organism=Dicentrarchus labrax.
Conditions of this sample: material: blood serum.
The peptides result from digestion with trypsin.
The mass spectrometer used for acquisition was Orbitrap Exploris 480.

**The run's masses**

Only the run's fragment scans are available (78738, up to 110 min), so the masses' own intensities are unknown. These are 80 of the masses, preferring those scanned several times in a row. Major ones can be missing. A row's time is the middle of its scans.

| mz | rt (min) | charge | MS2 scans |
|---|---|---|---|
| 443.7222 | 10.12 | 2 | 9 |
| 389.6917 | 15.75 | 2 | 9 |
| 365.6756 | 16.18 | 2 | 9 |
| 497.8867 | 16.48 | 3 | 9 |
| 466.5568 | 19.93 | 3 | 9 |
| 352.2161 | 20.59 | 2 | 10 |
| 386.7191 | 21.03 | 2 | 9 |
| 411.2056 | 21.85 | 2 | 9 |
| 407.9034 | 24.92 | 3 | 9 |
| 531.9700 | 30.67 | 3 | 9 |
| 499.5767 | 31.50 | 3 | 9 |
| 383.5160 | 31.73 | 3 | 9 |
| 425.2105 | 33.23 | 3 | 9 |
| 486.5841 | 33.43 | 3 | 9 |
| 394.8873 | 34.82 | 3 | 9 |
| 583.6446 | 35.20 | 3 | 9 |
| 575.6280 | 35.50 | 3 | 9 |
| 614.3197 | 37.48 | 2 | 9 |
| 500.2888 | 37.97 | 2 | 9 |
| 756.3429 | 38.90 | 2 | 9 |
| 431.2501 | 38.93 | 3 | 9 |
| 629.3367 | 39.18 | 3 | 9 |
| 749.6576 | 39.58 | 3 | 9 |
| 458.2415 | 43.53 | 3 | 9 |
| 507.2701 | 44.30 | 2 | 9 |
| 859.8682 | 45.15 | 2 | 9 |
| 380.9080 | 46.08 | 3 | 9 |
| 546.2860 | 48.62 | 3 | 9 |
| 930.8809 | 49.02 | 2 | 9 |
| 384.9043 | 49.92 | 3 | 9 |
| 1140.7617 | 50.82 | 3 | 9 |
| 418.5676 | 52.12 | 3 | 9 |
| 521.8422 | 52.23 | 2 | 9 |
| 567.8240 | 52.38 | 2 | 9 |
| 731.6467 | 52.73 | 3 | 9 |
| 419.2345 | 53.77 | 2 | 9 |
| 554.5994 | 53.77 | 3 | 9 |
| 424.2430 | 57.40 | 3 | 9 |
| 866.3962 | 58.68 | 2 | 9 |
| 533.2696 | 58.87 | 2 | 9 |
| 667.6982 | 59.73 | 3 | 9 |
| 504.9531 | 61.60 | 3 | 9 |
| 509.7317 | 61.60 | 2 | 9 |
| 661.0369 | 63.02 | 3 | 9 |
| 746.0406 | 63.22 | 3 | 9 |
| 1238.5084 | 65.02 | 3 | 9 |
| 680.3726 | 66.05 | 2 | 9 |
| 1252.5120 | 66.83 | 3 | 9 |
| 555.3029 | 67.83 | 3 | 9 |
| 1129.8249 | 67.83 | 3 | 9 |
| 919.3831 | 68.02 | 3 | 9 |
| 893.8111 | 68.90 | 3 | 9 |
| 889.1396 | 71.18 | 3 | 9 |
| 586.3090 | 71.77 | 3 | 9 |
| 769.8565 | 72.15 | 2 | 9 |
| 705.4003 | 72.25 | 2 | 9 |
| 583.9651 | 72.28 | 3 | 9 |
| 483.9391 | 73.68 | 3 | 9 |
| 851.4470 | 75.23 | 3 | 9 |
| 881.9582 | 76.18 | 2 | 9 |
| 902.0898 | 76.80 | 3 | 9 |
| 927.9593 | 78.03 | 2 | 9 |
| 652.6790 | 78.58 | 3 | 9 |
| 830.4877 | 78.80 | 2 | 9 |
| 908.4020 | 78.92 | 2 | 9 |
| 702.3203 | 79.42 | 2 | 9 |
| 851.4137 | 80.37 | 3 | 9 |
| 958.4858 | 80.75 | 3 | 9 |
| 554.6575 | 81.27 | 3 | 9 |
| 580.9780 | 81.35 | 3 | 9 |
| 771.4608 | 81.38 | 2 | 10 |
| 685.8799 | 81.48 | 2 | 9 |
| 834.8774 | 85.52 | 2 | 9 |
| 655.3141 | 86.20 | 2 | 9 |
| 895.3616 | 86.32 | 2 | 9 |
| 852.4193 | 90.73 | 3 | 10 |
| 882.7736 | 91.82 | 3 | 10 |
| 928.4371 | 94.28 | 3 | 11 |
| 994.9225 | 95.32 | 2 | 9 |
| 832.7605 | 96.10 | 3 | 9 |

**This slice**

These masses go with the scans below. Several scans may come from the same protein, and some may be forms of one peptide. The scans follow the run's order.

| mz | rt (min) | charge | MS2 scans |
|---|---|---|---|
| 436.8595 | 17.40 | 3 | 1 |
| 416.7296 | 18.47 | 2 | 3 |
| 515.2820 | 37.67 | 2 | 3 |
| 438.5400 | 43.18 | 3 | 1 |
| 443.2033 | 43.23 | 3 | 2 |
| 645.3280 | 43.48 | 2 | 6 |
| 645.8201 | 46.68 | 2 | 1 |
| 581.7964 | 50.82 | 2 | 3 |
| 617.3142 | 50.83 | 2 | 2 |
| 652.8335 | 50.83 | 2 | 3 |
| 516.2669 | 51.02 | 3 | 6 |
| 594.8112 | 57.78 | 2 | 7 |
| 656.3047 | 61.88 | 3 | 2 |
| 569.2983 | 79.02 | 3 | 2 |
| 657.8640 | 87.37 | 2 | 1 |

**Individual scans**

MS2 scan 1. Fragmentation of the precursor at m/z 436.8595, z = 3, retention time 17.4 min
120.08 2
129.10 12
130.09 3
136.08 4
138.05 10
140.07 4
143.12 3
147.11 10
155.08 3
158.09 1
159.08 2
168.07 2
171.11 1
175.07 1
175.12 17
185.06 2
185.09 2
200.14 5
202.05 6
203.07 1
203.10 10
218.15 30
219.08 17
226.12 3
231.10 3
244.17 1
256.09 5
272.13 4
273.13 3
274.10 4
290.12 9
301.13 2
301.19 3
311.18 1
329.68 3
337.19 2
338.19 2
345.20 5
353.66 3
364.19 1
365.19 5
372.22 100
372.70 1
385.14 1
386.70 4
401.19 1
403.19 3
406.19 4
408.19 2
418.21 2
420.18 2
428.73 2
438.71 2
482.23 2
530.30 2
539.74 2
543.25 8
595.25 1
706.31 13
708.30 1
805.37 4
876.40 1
Assignment: TEDSAVYHC[+57.0215]AR
How sure: moderate
Peak assignments: 136.08: imm. Y, 158.09: y1-NH3, 175.12: y1, 203.10: a2, 231.10: b2, 256.09: internal DSA-H2O, 272.13: y4^2, 274.10: internal DSA, 353.66: y5^2, 403.19: y6^2, 406.19: y3, 438.71: y7^2, 482.23: y8^2, 539.74: y9^2, 543.25: y4, 595.25: y10-H2O^2, 706.31: y5, 805.37: y6

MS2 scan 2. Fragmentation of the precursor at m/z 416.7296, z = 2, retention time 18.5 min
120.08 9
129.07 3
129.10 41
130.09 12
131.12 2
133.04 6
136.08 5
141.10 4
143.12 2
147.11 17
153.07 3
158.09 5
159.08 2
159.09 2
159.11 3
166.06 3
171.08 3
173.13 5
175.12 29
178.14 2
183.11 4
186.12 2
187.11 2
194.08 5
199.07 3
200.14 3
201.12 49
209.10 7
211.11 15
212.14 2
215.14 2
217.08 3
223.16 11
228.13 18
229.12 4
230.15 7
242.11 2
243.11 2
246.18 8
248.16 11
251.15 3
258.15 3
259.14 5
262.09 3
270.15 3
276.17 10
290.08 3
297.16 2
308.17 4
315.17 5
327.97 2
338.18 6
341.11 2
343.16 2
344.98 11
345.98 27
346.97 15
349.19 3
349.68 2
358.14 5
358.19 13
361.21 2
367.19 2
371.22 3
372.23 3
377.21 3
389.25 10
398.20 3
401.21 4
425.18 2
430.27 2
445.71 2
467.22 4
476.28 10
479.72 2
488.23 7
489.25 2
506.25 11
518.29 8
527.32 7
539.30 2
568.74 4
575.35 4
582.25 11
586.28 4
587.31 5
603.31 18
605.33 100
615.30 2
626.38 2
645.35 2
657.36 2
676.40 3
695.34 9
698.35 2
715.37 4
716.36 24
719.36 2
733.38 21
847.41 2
Assignment: VQSELTR
How sure: very high
From: Apolipoprotein A-IV (A0A8C4DD04)
Peak assignments: 158.09: y1-NH3, 175.12: y1, 200.14: a2, 211.11: b2-NH3, 228.13: b2, 259.14: y2-NH3, 276.17: y2, 297.16: b3-H2O, 315.17: b3, 358.19: y6-H2O^2, 367.19: y6^2, 372.23: y3-NH3, 389.25: y3, 518.29: y4, 605.33: y5, 715.37: y6-H2O, 716.36: y6-NH3, 733.38: y6

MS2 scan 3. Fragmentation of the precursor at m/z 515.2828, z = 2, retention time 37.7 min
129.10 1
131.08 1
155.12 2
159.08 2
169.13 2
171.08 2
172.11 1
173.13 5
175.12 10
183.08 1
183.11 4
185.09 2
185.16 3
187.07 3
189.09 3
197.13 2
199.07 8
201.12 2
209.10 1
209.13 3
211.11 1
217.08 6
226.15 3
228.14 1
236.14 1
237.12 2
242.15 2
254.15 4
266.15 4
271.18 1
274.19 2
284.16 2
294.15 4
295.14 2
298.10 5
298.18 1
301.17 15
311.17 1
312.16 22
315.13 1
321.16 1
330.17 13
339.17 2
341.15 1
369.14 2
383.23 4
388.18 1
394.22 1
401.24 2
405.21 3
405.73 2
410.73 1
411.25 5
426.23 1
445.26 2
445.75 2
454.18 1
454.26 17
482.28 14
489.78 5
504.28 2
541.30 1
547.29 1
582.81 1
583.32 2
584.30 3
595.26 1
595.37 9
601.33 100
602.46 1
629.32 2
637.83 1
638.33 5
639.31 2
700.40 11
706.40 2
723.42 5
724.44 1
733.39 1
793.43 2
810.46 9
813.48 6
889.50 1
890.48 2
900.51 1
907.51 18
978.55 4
Assignment: ESLVPVTER
How sure: very high
From: Apolipoprotein A-IV (A0A8C4DD04)
Peak assignments: 169.13: internal VP-CO, 173.13: internal SL-CO, 175.12: y1, 183.11: internal SL-H2O, 189.09: a2, 197.13: internal VP, 199.07: b2-H2O, 201.12: internal SL, 217.08: b2, 298.18: internal PVT, 301.17: y5^2, 312.16: b3-H2O, 330.17: b3, 388.18: y3-NH3, 405.21: y3, 504.28: y4, 583.32: y5-H2O, 584.30: y5-NH3, 601.33: y5, 700.40: y6, 813.48: y7, 900.51: y8

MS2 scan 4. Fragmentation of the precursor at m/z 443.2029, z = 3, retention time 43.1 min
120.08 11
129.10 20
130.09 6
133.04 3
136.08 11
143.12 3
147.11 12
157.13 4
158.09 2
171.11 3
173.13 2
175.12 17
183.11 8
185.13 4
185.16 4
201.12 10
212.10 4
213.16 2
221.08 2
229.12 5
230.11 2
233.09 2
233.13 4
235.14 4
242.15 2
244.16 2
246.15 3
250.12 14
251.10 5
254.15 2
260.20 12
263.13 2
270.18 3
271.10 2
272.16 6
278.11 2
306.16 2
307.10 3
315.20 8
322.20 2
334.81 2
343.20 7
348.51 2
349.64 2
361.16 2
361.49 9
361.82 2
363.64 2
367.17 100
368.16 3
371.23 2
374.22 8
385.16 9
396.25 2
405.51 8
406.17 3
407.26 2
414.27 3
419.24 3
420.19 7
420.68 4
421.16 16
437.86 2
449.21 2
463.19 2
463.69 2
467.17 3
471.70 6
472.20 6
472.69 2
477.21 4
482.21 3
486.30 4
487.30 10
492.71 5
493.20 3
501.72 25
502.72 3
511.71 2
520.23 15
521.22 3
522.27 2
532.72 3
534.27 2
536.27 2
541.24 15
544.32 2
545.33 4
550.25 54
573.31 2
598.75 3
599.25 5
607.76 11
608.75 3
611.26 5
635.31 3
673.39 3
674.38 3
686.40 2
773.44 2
Assignment: LDPYAQDLQAR + a calcium ion in place of two protons (+37.947 Da) (site open)
How sure: high
From: Apolipoprotein A-IV (A0A8C4DD04)
Peak assignments: 136.08: imm. Y, 158.09: y1-NH3, 175.12: y1, 201.12: a2, 229.12: b2, 246.15: y2, 334.81: y8^3, 367.17: y9^3, 374.22: y3, 405.51: y10^3, 420.19: y7^2, 487.30: y4, 492.71: y8-H2O^2, 493.20: y8-NH3^2, 501.72: y8^2, 541.24: y9-H2O^2, 550.25: y9^2, 599.25: y10-NH3^2, 607.76: y10^2

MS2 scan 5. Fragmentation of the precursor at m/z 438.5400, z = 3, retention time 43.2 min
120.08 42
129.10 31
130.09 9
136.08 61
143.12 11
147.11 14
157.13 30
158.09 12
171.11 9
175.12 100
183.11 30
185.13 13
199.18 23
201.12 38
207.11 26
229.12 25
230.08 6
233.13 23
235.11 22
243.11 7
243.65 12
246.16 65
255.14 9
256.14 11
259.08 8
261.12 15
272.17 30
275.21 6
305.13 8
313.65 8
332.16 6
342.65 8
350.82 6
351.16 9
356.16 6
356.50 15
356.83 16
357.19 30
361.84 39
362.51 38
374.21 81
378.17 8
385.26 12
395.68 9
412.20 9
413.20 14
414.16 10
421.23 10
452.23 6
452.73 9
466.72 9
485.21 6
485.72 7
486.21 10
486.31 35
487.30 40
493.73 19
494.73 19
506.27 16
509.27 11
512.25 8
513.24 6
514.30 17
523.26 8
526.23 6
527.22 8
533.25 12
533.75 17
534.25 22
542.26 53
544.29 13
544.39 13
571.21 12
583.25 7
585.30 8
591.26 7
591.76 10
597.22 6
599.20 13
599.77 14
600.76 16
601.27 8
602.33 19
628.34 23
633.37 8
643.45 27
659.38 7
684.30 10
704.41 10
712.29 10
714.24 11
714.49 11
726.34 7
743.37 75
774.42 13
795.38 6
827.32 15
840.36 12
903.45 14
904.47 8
Relative to scan 4, this peptide measures about 13.99 Da lighter. Shared peaks include that scan's b2, y1, y2, y3 and y4. Shifted by that mass, divided by the ion's charge: scan 4's y7^2 to 413.20, y8^2 to 494.73, y9^3 to 362.51, y10^2 to 600.76.
Assignment: LDPYAQDLQAR, carrying an aluminium ion in place of three protons (+23.958 Da) at an undetermined site
How sure: high
From: Apolipoprotein A-IV (A0A8C4DD04)
Peak assignments: 136.08: imm. Y, 158.09: y1-NH3, 175.12: y1, 201.12: a2, 229.12: b2, 246.16: y2, 305.13: y5-NH3^2, 313.65: y5^2, 332.16: internal PYA, 357.19: y3-NH3, 362.51: y9^3, 374.21: y3, 413.20: y7^2, 485.72: y8-H2O^2, 486.21: y8-NH3^2, 487.30: y4, 494.73: y8^2, 534.25: y9-H2O^2, 542.26: b5-H2O, 591.76: y10-H2O^2, 599.20: internal PYAQD[+23.9581], 600.76: y10^2, 712.29: internal PYAQD[+23.9581]L, 827.32: b7

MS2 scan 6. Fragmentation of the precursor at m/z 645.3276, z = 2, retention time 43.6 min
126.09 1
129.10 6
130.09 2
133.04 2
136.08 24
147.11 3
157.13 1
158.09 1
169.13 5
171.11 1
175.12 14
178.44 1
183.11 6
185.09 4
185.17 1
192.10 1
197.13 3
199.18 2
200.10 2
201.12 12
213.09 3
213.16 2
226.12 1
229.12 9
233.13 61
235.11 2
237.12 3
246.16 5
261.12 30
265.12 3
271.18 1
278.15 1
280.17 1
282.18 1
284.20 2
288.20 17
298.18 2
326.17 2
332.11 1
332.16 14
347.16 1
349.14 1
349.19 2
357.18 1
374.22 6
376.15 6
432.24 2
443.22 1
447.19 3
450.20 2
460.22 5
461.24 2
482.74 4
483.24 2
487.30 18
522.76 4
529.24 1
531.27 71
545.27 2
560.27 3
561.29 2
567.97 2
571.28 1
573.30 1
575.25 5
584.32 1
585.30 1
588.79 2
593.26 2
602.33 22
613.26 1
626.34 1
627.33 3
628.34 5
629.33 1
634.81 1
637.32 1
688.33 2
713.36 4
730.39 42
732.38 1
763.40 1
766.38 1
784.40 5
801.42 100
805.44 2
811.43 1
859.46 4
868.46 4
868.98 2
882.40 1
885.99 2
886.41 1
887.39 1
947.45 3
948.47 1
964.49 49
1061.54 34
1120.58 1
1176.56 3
Against scan 5, this peptide measures about 23.96 Da lighter. Recurring here: scan 5's b2, y1, y2, y3 and y4. Moved by the same mass, divided by the ion's charge: scan 5's y8^2 to 482.74, y10^2 to 588.79.
Assignment: LDPYAQDLQAR
How sure: very high
From: Apolipoprotein A-IV (A0A8C4DD04)
Peak assignments: 136.08: imm. Y, 158.09: y1-NH3, 175.12: y1, 185.09: internal DP-CO, 200.10: internal AQ, 201.12: a2, 213.09: internal DP, 229.12: b2, 233.13: internal PY-CO, 235.11: internal YA, 246.16: y2, 261.12: internal PY, 298.18: a3, 326.17: b3, 332.16: internal PYA, 357.18: y6-NH3^2, 374.22: y3, 376.15: internal DPY, 447.19: internal DPYA, 460.22: internal PYAQ, 482.74: y8^2, 487.30: y4, 522.76: y9-NH3^2, 531.27: y9^2, 560.27: b5, 575.25: internal PYAQD, 585.30: y5-NH3, 588.79: y10^2, 602.33: y5, 688.33: b6, 713.36: y6-NH3, 730.39: y6, 784.40: y7-NH3, 801.42: y7, 964.49: y8, 1061.54: y9, 1176.56: y10

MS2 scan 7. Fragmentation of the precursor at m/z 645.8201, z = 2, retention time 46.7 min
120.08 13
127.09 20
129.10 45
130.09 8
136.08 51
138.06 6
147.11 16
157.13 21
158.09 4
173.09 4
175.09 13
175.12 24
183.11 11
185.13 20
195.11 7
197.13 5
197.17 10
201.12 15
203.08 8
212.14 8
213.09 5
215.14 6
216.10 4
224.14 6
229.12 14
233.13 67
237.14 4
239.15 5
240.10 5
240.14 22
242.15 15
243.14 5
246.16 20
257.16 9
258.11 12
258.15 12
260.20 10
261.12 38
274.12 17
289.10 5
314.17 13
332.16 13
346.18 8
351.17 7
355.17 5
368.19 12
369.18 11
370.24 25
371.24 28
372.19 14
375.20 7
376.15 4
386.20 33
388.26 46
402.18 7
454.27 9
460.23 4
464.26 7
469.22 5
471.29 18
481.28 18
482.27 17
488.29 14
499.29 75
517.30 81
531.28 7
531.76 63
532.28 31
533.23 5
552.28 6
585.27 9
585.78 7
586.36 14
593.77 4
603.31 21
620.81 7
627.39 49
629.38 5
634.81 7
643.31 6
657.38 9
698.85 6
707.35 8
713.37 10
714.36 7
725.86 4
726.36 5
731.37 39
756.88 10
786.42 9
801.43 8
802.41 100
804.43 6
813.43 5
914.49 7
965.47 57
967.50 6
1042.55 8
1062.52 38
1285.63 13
Relative to scan 6, this peptide measures about 0.99 Da heavier. Recurring here: that scan's b2, y1 and y2. Shifted by that mass: that scan's y3 to 375.20, y4 to 488.29, y5 to 603.31, y6 to 731.37, y7 to 802.41.
Assignment: LDPYAQDLQ[+0.9840]AR
How sure: very high
From: Apolipoprotein A-IV (A0A8C4DD04)
Peak assignments: 136.08: imm. Y, 158.09: y1-NH3, 175.12: y1, 201.12: a2, 229.12: b2, 246.16: y2, 314.17: internal LQ[+0.9840]A, 332.16: internal PYA, 375.20: y3, 376.15: internal DPY, 488.29: y4, 531.76: y9^2, 603.31: y5, 731.37: y6, 802.41: y7, 965.47: y8, 1062.52: y9

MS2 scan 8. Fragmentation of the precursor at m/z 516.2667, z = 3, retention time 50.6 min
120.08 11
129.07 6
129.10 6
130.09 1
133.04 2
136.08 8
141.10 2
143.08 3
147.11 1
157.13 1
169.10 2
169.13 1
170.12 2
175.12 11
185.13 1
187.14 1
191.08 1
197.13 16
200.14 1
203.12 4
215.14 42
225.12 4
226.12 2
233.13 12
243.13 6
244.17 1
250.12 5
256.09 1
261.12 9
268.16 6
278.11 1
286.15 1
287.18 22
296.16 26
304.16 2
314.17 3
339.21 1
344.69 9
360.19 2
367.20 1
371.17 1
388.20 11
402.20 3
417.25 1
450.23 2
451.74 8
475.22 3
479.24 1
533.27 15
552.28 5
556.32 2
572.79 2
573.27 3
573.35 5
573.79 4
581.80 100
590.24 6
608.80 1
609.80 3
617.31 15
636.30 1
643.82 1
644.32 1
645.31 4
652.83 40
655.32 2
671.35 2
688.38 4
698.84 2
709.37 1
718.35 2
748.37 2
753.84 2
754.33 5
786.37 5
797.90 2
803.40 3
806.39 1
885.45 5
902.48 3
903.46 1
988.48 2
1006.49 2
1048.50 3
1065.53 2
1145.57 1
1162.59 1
Assignment: EIAAPYVDDLRER
How sure: very high
From: Apolipoprotein A-IV (A0A8C4DD04)
Peak assignments: 136.08: imm. Y, 141.10: internal AP-CO, 143.08: internal AA, 157.13: internal IA-CO, 169.10: internal AP, 175.12: y1, 185.13: internal IA, 215.14: a2, 225.12: b2-H2O, 233.13: internal PY-CO, 243.13: b2, 261.12: internal PY, 286.15: y2-H2O, 287.18: y4^2, 296.16: b3-H2O, 304.16: y2, 314.17: b3, 344.69: y5^2, 360.19: internal PYV, 367.20: b4-H2O, 402.20: y6^2, 451.74: y7^2, 475.22: internal PYVD, 533.27: y8^2, 556.32: y4-NH3, 572.79: y9-H2O^2, 573.35: y4, 581.80: y9^2, 590.24: internal PYVDD, 608.80: y10-NH3^2, 617.31: y10^2, 643.82: y11-H2O^2, 644.32: y11-NH3^2, 652.83: y11^2, 671.35: y5-NH3, 688.38: y5, 786.37: y6-NH3, 803.40: y6, 885.45: y7-NH3, 902.48: y7, 1048.50: y8-NH3, 1065.53: y8, 1145.57: y9-NH3, 1162.59: y9

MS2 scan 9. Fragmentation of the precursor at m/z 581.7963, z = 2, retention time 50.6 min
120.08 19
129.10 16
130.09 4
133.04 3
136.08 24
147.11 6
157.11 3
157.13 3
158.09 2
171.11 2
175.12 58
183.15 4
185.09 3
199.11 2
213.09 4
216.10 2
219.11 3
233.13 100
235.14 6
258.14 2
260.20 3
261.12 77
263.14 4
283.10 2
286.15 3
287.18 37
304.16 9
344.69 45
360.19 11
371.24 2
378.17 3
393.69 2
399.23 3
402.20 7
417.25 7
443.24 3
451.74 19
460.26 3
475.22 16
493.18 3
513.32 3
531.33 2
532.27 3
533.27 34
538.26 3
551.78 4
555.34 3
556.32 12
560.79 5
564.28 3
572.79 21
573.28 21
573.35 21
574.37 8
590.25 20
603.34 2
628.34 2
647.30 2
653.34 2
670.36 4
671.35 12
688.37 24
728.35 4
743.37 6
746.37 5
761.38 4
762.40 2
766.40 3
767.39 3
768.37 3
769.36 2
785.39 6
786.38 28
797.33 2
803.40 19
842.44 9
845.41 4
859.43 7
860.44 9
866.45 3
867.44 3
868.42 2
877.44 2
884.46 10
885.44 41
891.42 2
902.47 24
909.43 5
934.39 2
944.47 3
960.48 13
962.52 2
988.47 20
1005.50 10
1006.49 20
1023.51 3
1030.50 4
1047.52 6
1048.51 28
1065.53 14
Against scan 8, this peptide measures about 384.20 Da lighter. Shared peaks include scan 8's y5, y5^2, y6, y6^2, y7, y7^2, y8 and y8^2.
Assignment: PYVDDLRER
How sure: very high
From: Apolipoprotein A-IV (A0A8C4DD04)
Peak assignments: 136.08: imm. Y, 157.11: y1-H2O, 158.09: y1-NH3, 175.12: y1, 233.13: a2, 235.14: internal YV-CO, 261.12: b2, 263.14: internal YV, 286.15: y2-H2O, 287.18: y4^2, 304.16: y2, 344.69: y5^2, 360.19: b3, 378.17: internal YVD, 393.69: y6-NH3^2, 399.23: internal LRE, 402.20: y6^2, 443.24: y3-NH3, 451.74: y7^2, 460.26: y3, 475.22: b4, 533.27: y8^2, 555.34: y4-H2O, 556.32: y4-NH3, 572.79: p-H2O^2, 573.28: p-NH3^2, 573.35: y4, 590.25: b5, 670.36: y5-H2O, 671.35: y5-NH3, 688.37: y5, 785.39: y6-H2O, 786.38: y6-NH3, 803.40: y6, 859.43: b7, 884.46: y7-H2O, 885.44: y7-NH3, 902.47: y7, 960.48: a8, 988.47: b8, 1047.52: y8-H2O, 1048.51: y8-NH3, 1065.53: y8

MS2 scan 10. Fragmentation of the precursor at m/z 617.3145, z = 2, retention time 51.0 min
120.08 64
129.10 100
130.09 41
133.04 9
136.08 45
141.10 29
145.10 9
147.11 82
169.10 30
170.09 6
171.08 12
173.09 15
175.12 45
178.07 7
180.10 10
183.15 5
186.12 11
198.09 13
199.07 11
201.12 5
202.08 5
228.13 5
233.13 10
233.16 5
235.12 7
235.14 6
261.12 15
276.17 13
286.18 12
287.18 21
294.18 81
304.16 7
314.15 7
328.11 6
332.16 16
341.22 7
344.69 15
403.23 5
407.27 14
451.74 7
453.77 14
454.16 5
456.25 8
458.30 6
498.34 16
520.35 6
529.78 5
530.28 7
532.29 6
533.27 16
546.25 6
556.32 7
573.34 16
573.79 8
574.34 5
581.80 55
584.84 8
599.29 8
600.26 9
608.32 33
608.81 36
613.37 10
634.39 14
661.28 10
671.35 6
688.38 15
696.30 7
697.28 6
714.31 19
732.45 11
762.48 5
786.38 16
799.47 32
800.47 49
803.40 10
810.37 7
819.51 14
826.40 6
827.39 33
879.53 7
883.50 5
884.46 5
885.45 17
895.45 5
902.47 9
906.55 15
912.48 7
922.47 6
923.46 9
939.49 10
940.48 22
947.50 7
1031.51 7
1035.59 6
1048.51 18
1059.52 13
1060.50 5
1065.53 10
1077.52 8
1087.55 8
Compared with scan 9, this peptide measures about 71.04 Da heavier. Shared peaks include scan 9's y4, y5, y5^2, y6, y7, y7^2, y8 and y8^2. Shifted by that mass: scan 9's b2 to 332.16 (b3 here), b4 to 546.25 (b5 here), b5 to 661.28 (b6 here), b8 to 1059.52 (b9 here).
Assignment: APYVDDLRER
How sure: very high
From: Apolipoprotein A-IV (A0A8C4DD04)
Peak assignments: 136.08: imm. Y, 141.10: a2, 169.10: b2, 175.12: y1, 304.16: y2, 314.15: b3-H2O, 332.16: b3, 344.69: y5^2, 451.74: y7^2, 533.27: y8^2, 546.25: b5, 556.32: y4-NH3, 573.34: y4, 581.80: y9^2, 661.28: b6, 671.35: y5-NH3, 688.38: y5, 786.38: y6-NH3, 803.40: y6, 884.46: y7-H2O, 885.45: y7-NH3, 902.47: y7, 1031.51: a9, 1048.51: y8-NH3, 1059.52: b9, 1065.53: y8

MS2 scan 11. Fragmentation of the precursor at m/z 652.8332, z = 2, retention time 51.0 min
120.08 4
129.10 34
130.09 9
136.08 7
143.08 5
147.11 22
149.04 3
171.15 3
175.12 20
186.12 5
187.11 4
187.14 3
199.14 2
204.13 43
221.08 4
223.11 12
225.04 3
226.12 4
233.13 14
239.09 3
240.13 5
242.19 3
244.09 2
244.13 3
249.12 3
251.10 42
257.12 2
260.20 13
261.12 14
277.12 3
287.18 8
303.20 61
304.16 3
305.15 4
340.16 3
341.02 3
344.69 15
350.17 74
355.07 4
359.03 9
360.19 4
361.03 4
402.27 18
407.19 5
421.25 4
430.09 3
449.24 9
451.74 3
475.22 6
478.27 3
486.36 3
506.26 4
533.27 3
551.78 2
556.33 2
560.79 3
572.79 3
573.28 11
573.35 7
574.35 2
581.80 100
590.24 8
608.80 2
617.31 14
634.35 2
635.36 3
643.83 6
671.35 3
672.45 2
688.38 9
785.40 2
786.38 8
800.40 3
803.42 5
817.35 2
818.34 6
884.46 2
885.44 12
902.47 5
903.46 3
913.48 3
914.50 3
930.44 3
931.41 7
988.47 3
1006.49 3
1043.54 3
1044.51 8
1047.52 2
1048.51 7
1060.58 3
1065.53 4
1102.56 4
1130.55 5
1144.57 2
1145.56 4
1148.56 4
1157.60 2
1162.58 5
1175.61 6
Against scan 10, the neutral mass is about 71.04 Da heavier. The peaks in common include scan 10's y2, y5, y5^2, y7, y7^2, y8, y8^2 and y9^2. Shifted by that mass: scan 10's b2 to 240.13 (b3 here), b9 to 1130.55 (b10 here).
Assignment: AAPYVDDLRER
How sure: very high
From: Apolipoprotein A-IV (A0A8C4DD04)
Peak assignments: 136.08: imm. Y, 143.08: b2, 175.12: y1, 240.13: b3, 304.16: y2, 344.69: y5^2, 360.19: internal PYV, 451.74: y7^2, 475.22: internal PYVD, 533.27: y8^2, 572.79: y9-H2O^2, 573.28: y9-NH3^2, 581.80: y9^2, 590.24: internal PYVDD, 608.80: y10-NH3^2, 617.31: y10^2, 643.83: p-H2O^2, 688.38: y5, 786.38: y6-NH3, 884.46: y7-H2O, 885.44: y7-NH3, 902.47: y7, 1047.52: y8-H2O, 1048.51: y8-NH3, 1065.53: y8, 1102.56: a10, 1130.55: b10, 1144.57: y9-H2O, 1145.56: y9-NH3, 1162.58: y9

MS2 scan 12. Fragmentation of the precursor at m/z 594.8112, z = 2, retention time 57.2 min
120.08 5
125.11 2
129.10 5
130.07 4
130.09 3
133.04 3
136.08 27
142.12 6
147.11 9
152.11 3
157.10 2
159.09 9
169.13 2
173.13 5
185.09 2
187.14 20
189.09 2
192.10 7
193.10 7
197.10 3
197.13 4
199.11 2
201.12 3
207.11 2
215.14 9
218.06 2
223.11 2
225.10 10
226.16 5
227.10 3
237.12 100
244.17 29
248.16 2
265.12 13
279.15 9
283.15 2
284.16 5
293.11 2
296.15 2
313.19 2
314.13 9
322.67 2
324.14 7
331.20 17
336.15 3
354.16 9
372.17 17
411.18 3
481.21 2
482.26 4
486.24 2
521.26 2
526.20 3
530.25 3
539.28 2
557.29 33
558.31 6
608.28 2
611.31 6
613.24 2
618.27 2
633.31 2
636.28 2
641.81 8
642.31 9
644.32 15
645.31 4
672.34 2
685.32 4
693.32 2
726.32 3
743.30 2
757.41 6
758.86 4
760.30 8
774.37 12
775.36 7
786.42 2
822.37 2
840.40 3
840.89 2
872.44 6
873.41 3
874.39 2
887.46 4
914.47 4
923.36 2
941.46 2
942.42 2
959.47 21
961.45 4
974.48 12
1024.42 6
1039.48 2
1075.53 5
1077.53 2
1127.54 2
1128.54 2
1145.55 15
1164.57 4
Assignment: LTSLYESFTK
How sure: very high
From: Apolipoprotein A-IV (A0A8C4DD04)
Peak assignments: 120.08: imm. F, 129.10: y1-H2O, 130.09: y1-NH3, 136.08: imm. Y, 147.11: y1, 187.14: a2, 197.13: b2-H2O, 215.14: b2, 248.16: y2, 284.16: b3-H2O, 482.26: y4, 611.31: y5, 774.37: y6, 887.46: y7, 941.46: b8, 974.48: y8, 1075.53: y9
Another precursor seems to contribute: TYFSHWSDLSPESPK [z=3] - 244.17: y2, 265.12: b2, 331.20: y3, 557.29: y5, 636.28: b5, 644.32: y6, 757.41: y7, 872.44: y8, 959.47: y9, 1024.42: b8, 1145.55: y10

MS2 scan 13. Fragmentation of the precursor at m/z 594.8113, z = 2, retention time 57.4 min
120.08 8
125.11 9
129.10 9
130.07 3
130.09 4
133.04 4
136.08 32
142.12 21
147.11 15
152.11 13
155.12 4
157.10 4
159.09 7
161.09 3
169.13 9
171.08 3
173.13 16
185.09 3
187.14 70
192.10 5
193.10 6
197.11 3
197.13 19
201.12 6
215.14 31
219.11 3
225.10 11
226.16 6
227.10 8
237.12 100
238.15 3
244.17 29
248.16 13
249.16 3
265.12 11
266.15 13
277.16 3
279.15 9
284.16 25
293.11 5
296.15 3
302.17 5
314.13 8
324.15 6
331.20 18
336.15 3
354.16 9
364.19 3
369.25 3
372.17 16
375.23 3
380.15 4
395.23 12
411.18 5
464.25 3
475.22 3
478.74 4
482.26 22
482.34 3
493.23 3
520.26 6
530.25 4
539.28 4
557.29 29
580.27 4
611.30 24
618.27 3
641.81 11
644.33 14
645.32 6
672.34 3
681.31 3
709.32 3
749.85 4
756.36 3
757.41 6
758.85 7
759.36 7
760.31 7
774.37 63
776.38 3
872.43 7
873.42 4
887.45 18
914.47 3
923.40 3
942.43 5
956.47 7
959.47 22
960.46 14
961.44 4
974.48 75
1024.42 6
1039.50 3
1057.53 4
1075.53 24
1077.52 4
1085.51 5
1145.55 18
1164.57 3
The same precursor as scan 12 and at about the same time. Recurring here: scan 12's y1, y2, y4, y5, y6, y7, y8 and y9.
Assignment: LTSLYESFTK
How sure: very high
From: Apolipoprotein A-IV (A0A8C4DD04)
Peak assignments: 120.08: imm. F, 129.10: y1-H2O, 130.09: y1-NH3, 136.08: imm. Y, 147.11: y1, 173.13: internal SL-CO, 187.14: a2, 197.13: b2-H2O, 201.12: internal SL, 215.14: b2, 248.16: y2, 249.16: internal LY-CO, 277.16: internal LY, 284.16: b3-H2O, 293.11: internal YE, 302.17: b3, 364.19: internal SLY, 380.15: internal YES, 395.23: y3, 464.25: y4-H2O, 478.74: y8-H2O^2, 482.26: y4, 493.23: internal SLYE, 611.30: y5, 756.36: y6-H2O, 774.37: y6, 776.38: b7-H2O, 887.45: y7, 956.47: y8-H2O, 974.48: y8, 1057.53: y9-H2O, 1075.53: y9
Another precursor seems to contribute: TYFSHWSDLSPESPK [z=3] - 244.17: y2, 265.12: b2, 331.20: y3, 557.29: y5, 644.33: y6, 757.41: y7, 872.43: y8, 959.47: y9, 1145.55: y10

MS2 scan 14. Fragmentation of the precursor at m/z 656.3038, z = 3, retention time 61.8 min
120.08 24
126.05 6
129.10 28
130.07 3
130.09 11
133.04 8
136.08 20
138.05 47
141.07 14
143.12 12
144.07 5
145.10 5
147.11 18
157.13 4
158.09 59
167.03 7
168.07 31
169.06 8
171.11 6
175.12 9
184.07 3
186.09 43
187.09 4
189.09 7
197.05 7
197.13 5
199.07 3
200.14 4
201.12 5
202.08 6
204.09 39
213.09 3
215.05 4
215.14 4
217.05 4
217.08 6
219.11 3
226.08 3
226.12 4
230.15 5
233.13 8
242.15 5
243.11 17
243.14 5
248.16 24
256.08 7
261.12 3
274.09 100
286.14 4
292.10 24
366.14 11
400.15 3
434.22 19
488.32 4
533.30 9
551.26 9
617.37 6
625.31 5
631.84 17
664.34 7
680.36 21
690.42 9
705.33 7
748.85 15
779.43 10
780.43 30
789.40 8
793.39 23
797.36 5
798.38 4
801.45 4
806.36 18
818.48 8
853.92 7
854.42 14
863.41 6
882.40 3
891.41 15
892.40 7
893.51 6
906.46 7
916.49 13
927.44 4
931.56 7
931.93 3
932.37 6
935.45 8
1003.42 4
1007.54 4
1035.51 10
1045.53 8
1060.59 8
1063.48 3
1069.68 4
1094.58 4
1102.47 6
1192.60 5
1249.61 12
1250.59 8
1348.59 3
Assignment: NAGLDSC[+57.0215]GFEHVFVGETK
How sure: very high
From: Uridylate-specific endoribonuclease (endouc, A0A8C4IG25)
Peak assignments: 120.08: imm. F, 129.10: y1-H2O, 130.09: y1-NH3, 133.04: imm. C(cam), 147.11: y1, 158.09: a2, 169.06: b2-NH3, 186.09: b2, 226.08: b3-NH3, 230.15: y2-H2O, 242.15: internal AGL, 243.11: b3, 248.16: y2, 286.14: internal GLD, 434.22: y4, 533.30: y5, 625.31: y11^2, 680.36: y6, 705.33: y12^2, 748.85: y13^2, 779.43: y7, 797.36: y14-H2O^2, 806.36: y14^2, 882.40: y16-H2O^2, 891.41: y16^2, 916.49: y8, 1045.53: y9, 1192.60: y10
Another precursor seems to contribute: HGVQELEIELQSQLSKK [z=3] - 551.26: b5, 664.34: b6, 690.42: y6, 793.39: b7, 931.56: y8, 1035.51: b9

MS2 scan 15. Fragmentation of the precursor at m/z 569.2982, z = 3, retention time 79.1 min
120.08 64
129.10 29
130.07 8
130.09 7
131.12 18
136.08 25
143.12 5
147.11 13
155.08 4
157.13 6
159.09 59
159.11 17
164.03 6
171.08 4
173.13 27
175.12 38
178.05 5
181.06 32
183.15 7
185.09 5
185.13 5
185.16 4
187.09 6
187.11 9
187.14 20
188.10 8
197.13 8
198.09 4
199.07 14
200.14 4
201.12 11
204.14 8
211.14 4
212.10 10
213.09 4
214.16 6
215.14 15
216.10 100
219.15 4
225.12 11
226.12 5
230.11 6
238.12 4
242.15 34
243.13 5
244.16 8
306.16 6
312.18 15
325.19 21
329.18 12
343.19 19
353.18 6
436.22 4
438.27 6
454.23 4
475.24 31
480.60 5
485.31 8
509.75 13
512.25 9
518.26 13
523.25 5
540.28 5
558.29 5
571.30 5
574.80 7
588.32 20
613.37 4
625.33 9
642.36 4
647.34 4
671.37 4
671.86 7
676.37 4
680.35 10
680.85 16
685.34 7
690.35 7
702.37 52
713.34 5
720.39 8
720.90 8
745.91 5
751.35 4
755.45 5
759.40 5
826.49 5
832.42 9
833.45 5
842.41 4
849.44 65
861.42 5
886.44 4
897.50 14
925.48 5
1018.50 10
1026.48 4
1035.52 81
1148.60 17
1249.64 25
Assignment: SQLQTIWFNLYHR
How sure: very high
From: Uridylate-specific endoribonuclease (endouc, A0A8C4IG25)
Peak assignments: 120.08: imm. F, 136.08: imm. Y, 159.09: imm. W, 175.12: y1, 187.14: internal TI-CO, 188.10: a2, 197.13: internal TI-H2O, 198.09: b2-H2O, 199.07: b2-NH3, 212.10: internal QT-H2O, 214.16: internal QL-CO, 215.14: internal TI, 216.10: b2, 230.11: internal QT, 238.12: y3^2, 242.15: internal QL, 312.18: y2, 325.19: internal LQT-H2O, 329.18: b3, 343.19: internal LQT, 475.24: y3, 509.75: y7-NH3^2, 518.26: y7^2, 540.28: b5-H2O, 558.29: b5, 571.30: y4-NH3, 574.80: y8^2, 588.32: y4, 625.33: y9^2, 671.37: b6, 680.35: y10-H2O^2, 680.85: y10-NH3^2, 685.34: y5-NH3, 702.37: y5, 745.91: y11^2, 832.42: y6-NH3, 849.44: y6, 1018.50: y7-NH3, 1035.52: y7, 1148.60: y8, 1249.64: y9

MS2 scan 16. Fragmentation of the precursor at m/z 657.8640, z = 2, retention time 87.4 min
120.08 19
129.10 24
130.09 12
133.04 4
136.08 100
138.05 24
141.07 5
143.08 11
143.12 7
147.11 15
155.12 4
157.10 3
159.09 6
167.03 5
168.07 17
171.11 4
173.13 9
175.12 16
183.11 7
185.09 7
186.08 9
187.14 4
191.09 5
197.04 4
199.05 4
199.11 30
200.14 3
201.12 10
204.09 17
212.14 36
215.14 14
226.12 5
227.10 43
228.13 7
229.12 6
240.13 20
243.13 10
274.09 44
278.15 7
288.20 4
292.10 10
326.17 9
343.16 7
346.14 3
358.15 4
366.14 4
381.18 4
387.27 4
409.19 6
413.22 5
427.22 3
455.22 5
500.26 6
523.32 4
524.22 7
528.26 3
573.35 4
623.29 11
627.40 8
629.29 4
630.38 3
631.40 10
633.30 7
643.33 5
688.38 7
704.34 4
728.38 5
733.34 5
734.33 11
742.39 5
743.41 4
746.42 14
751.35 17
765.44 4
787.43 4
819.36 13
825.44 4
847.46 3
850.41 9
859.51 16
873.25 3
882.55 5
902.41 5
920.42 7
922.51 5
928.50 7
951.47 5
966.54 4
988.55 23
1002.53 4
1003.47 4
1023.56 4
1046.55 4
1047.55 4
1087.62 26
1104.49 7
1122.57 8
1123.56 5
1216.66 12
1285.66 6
Assignment: unknown

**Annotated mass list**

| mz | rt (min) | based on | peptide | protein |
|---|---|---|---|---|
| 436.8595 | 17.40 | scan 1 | TEDSAVYHC[+57.0215]AR (uncertain) | - |
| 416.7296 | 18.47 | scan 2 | VQSELTR | Apolipoprotein A-IV (A0A8C4DD04) |
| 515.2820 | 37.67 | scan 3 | ESLVPVTER | Apolipoprotein A-IV (A0A8C4DD04) |
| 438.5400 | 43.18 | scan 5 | LDPYAQDLQAR with an aluminium ion in place of three protons (+23.958 Da); the site is not settled | Apolipoprotein A-IV (A0A8C4DD04) |
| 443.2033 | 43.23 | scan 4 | LDPYAQDLQAR and a calcium ion in place of two protons (+37.947 Da), position not fixed by the fragments | Apolipoprotein A-IV (A0A8C4DD04) |
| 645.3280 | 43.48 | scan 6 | LDPYAQDLQAR | Apolipoprotein A-IV (A0A8C4DD04) |
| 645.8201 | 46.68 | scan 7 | LDPYAQDLQ[+0.9840]AR | Apolipoprotein A-IV (A0A8C4DD04) |
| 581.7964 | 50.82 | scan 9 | PYVDDLRER | Apolipoprotein A-IV (A0A8C4DD04) |
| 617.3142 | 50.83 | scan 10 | APYVDDLRER | Apolipoprotein A-IV (A0A8C4DD04) |
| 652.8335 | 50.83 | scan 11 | AAPYVDDLRER | Apolipoprotein A-IV (A0A8C4DD04) |
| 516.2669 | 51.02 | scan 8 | EIAAPYVDDLRER | Apolipoprotein A-IV (A0A8C4DD04) |
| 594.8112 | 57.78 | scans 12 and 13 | LTSLYESFTK | Apolipoprotein A-IV (A0A8C4DD04) |
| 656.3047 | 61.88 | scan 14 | NAGLDSC[+57.0215]GFEHVFVGETK | endouc |
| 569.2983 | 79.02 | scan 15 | SQLQTIWFNLYHR | endouc |
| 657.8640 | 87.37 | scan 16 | unknown | - |

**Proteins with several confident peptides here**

- Scans 2, 3, 4, 5, 6, 7, 8, 9, 10, 11, 12 and 13: 8 peptides of Apolipoprotein A-IV (A0A8C4DD04). These scans cover residues 229-244 and 251-284 of its 286 residues.
- Scans 14 and 15: 2 peptides of Uridylate-specific endoribonuclease (endouc, A0A8C4IG25). These scans cover residues 218-230 and 233-250 of its 344 residues.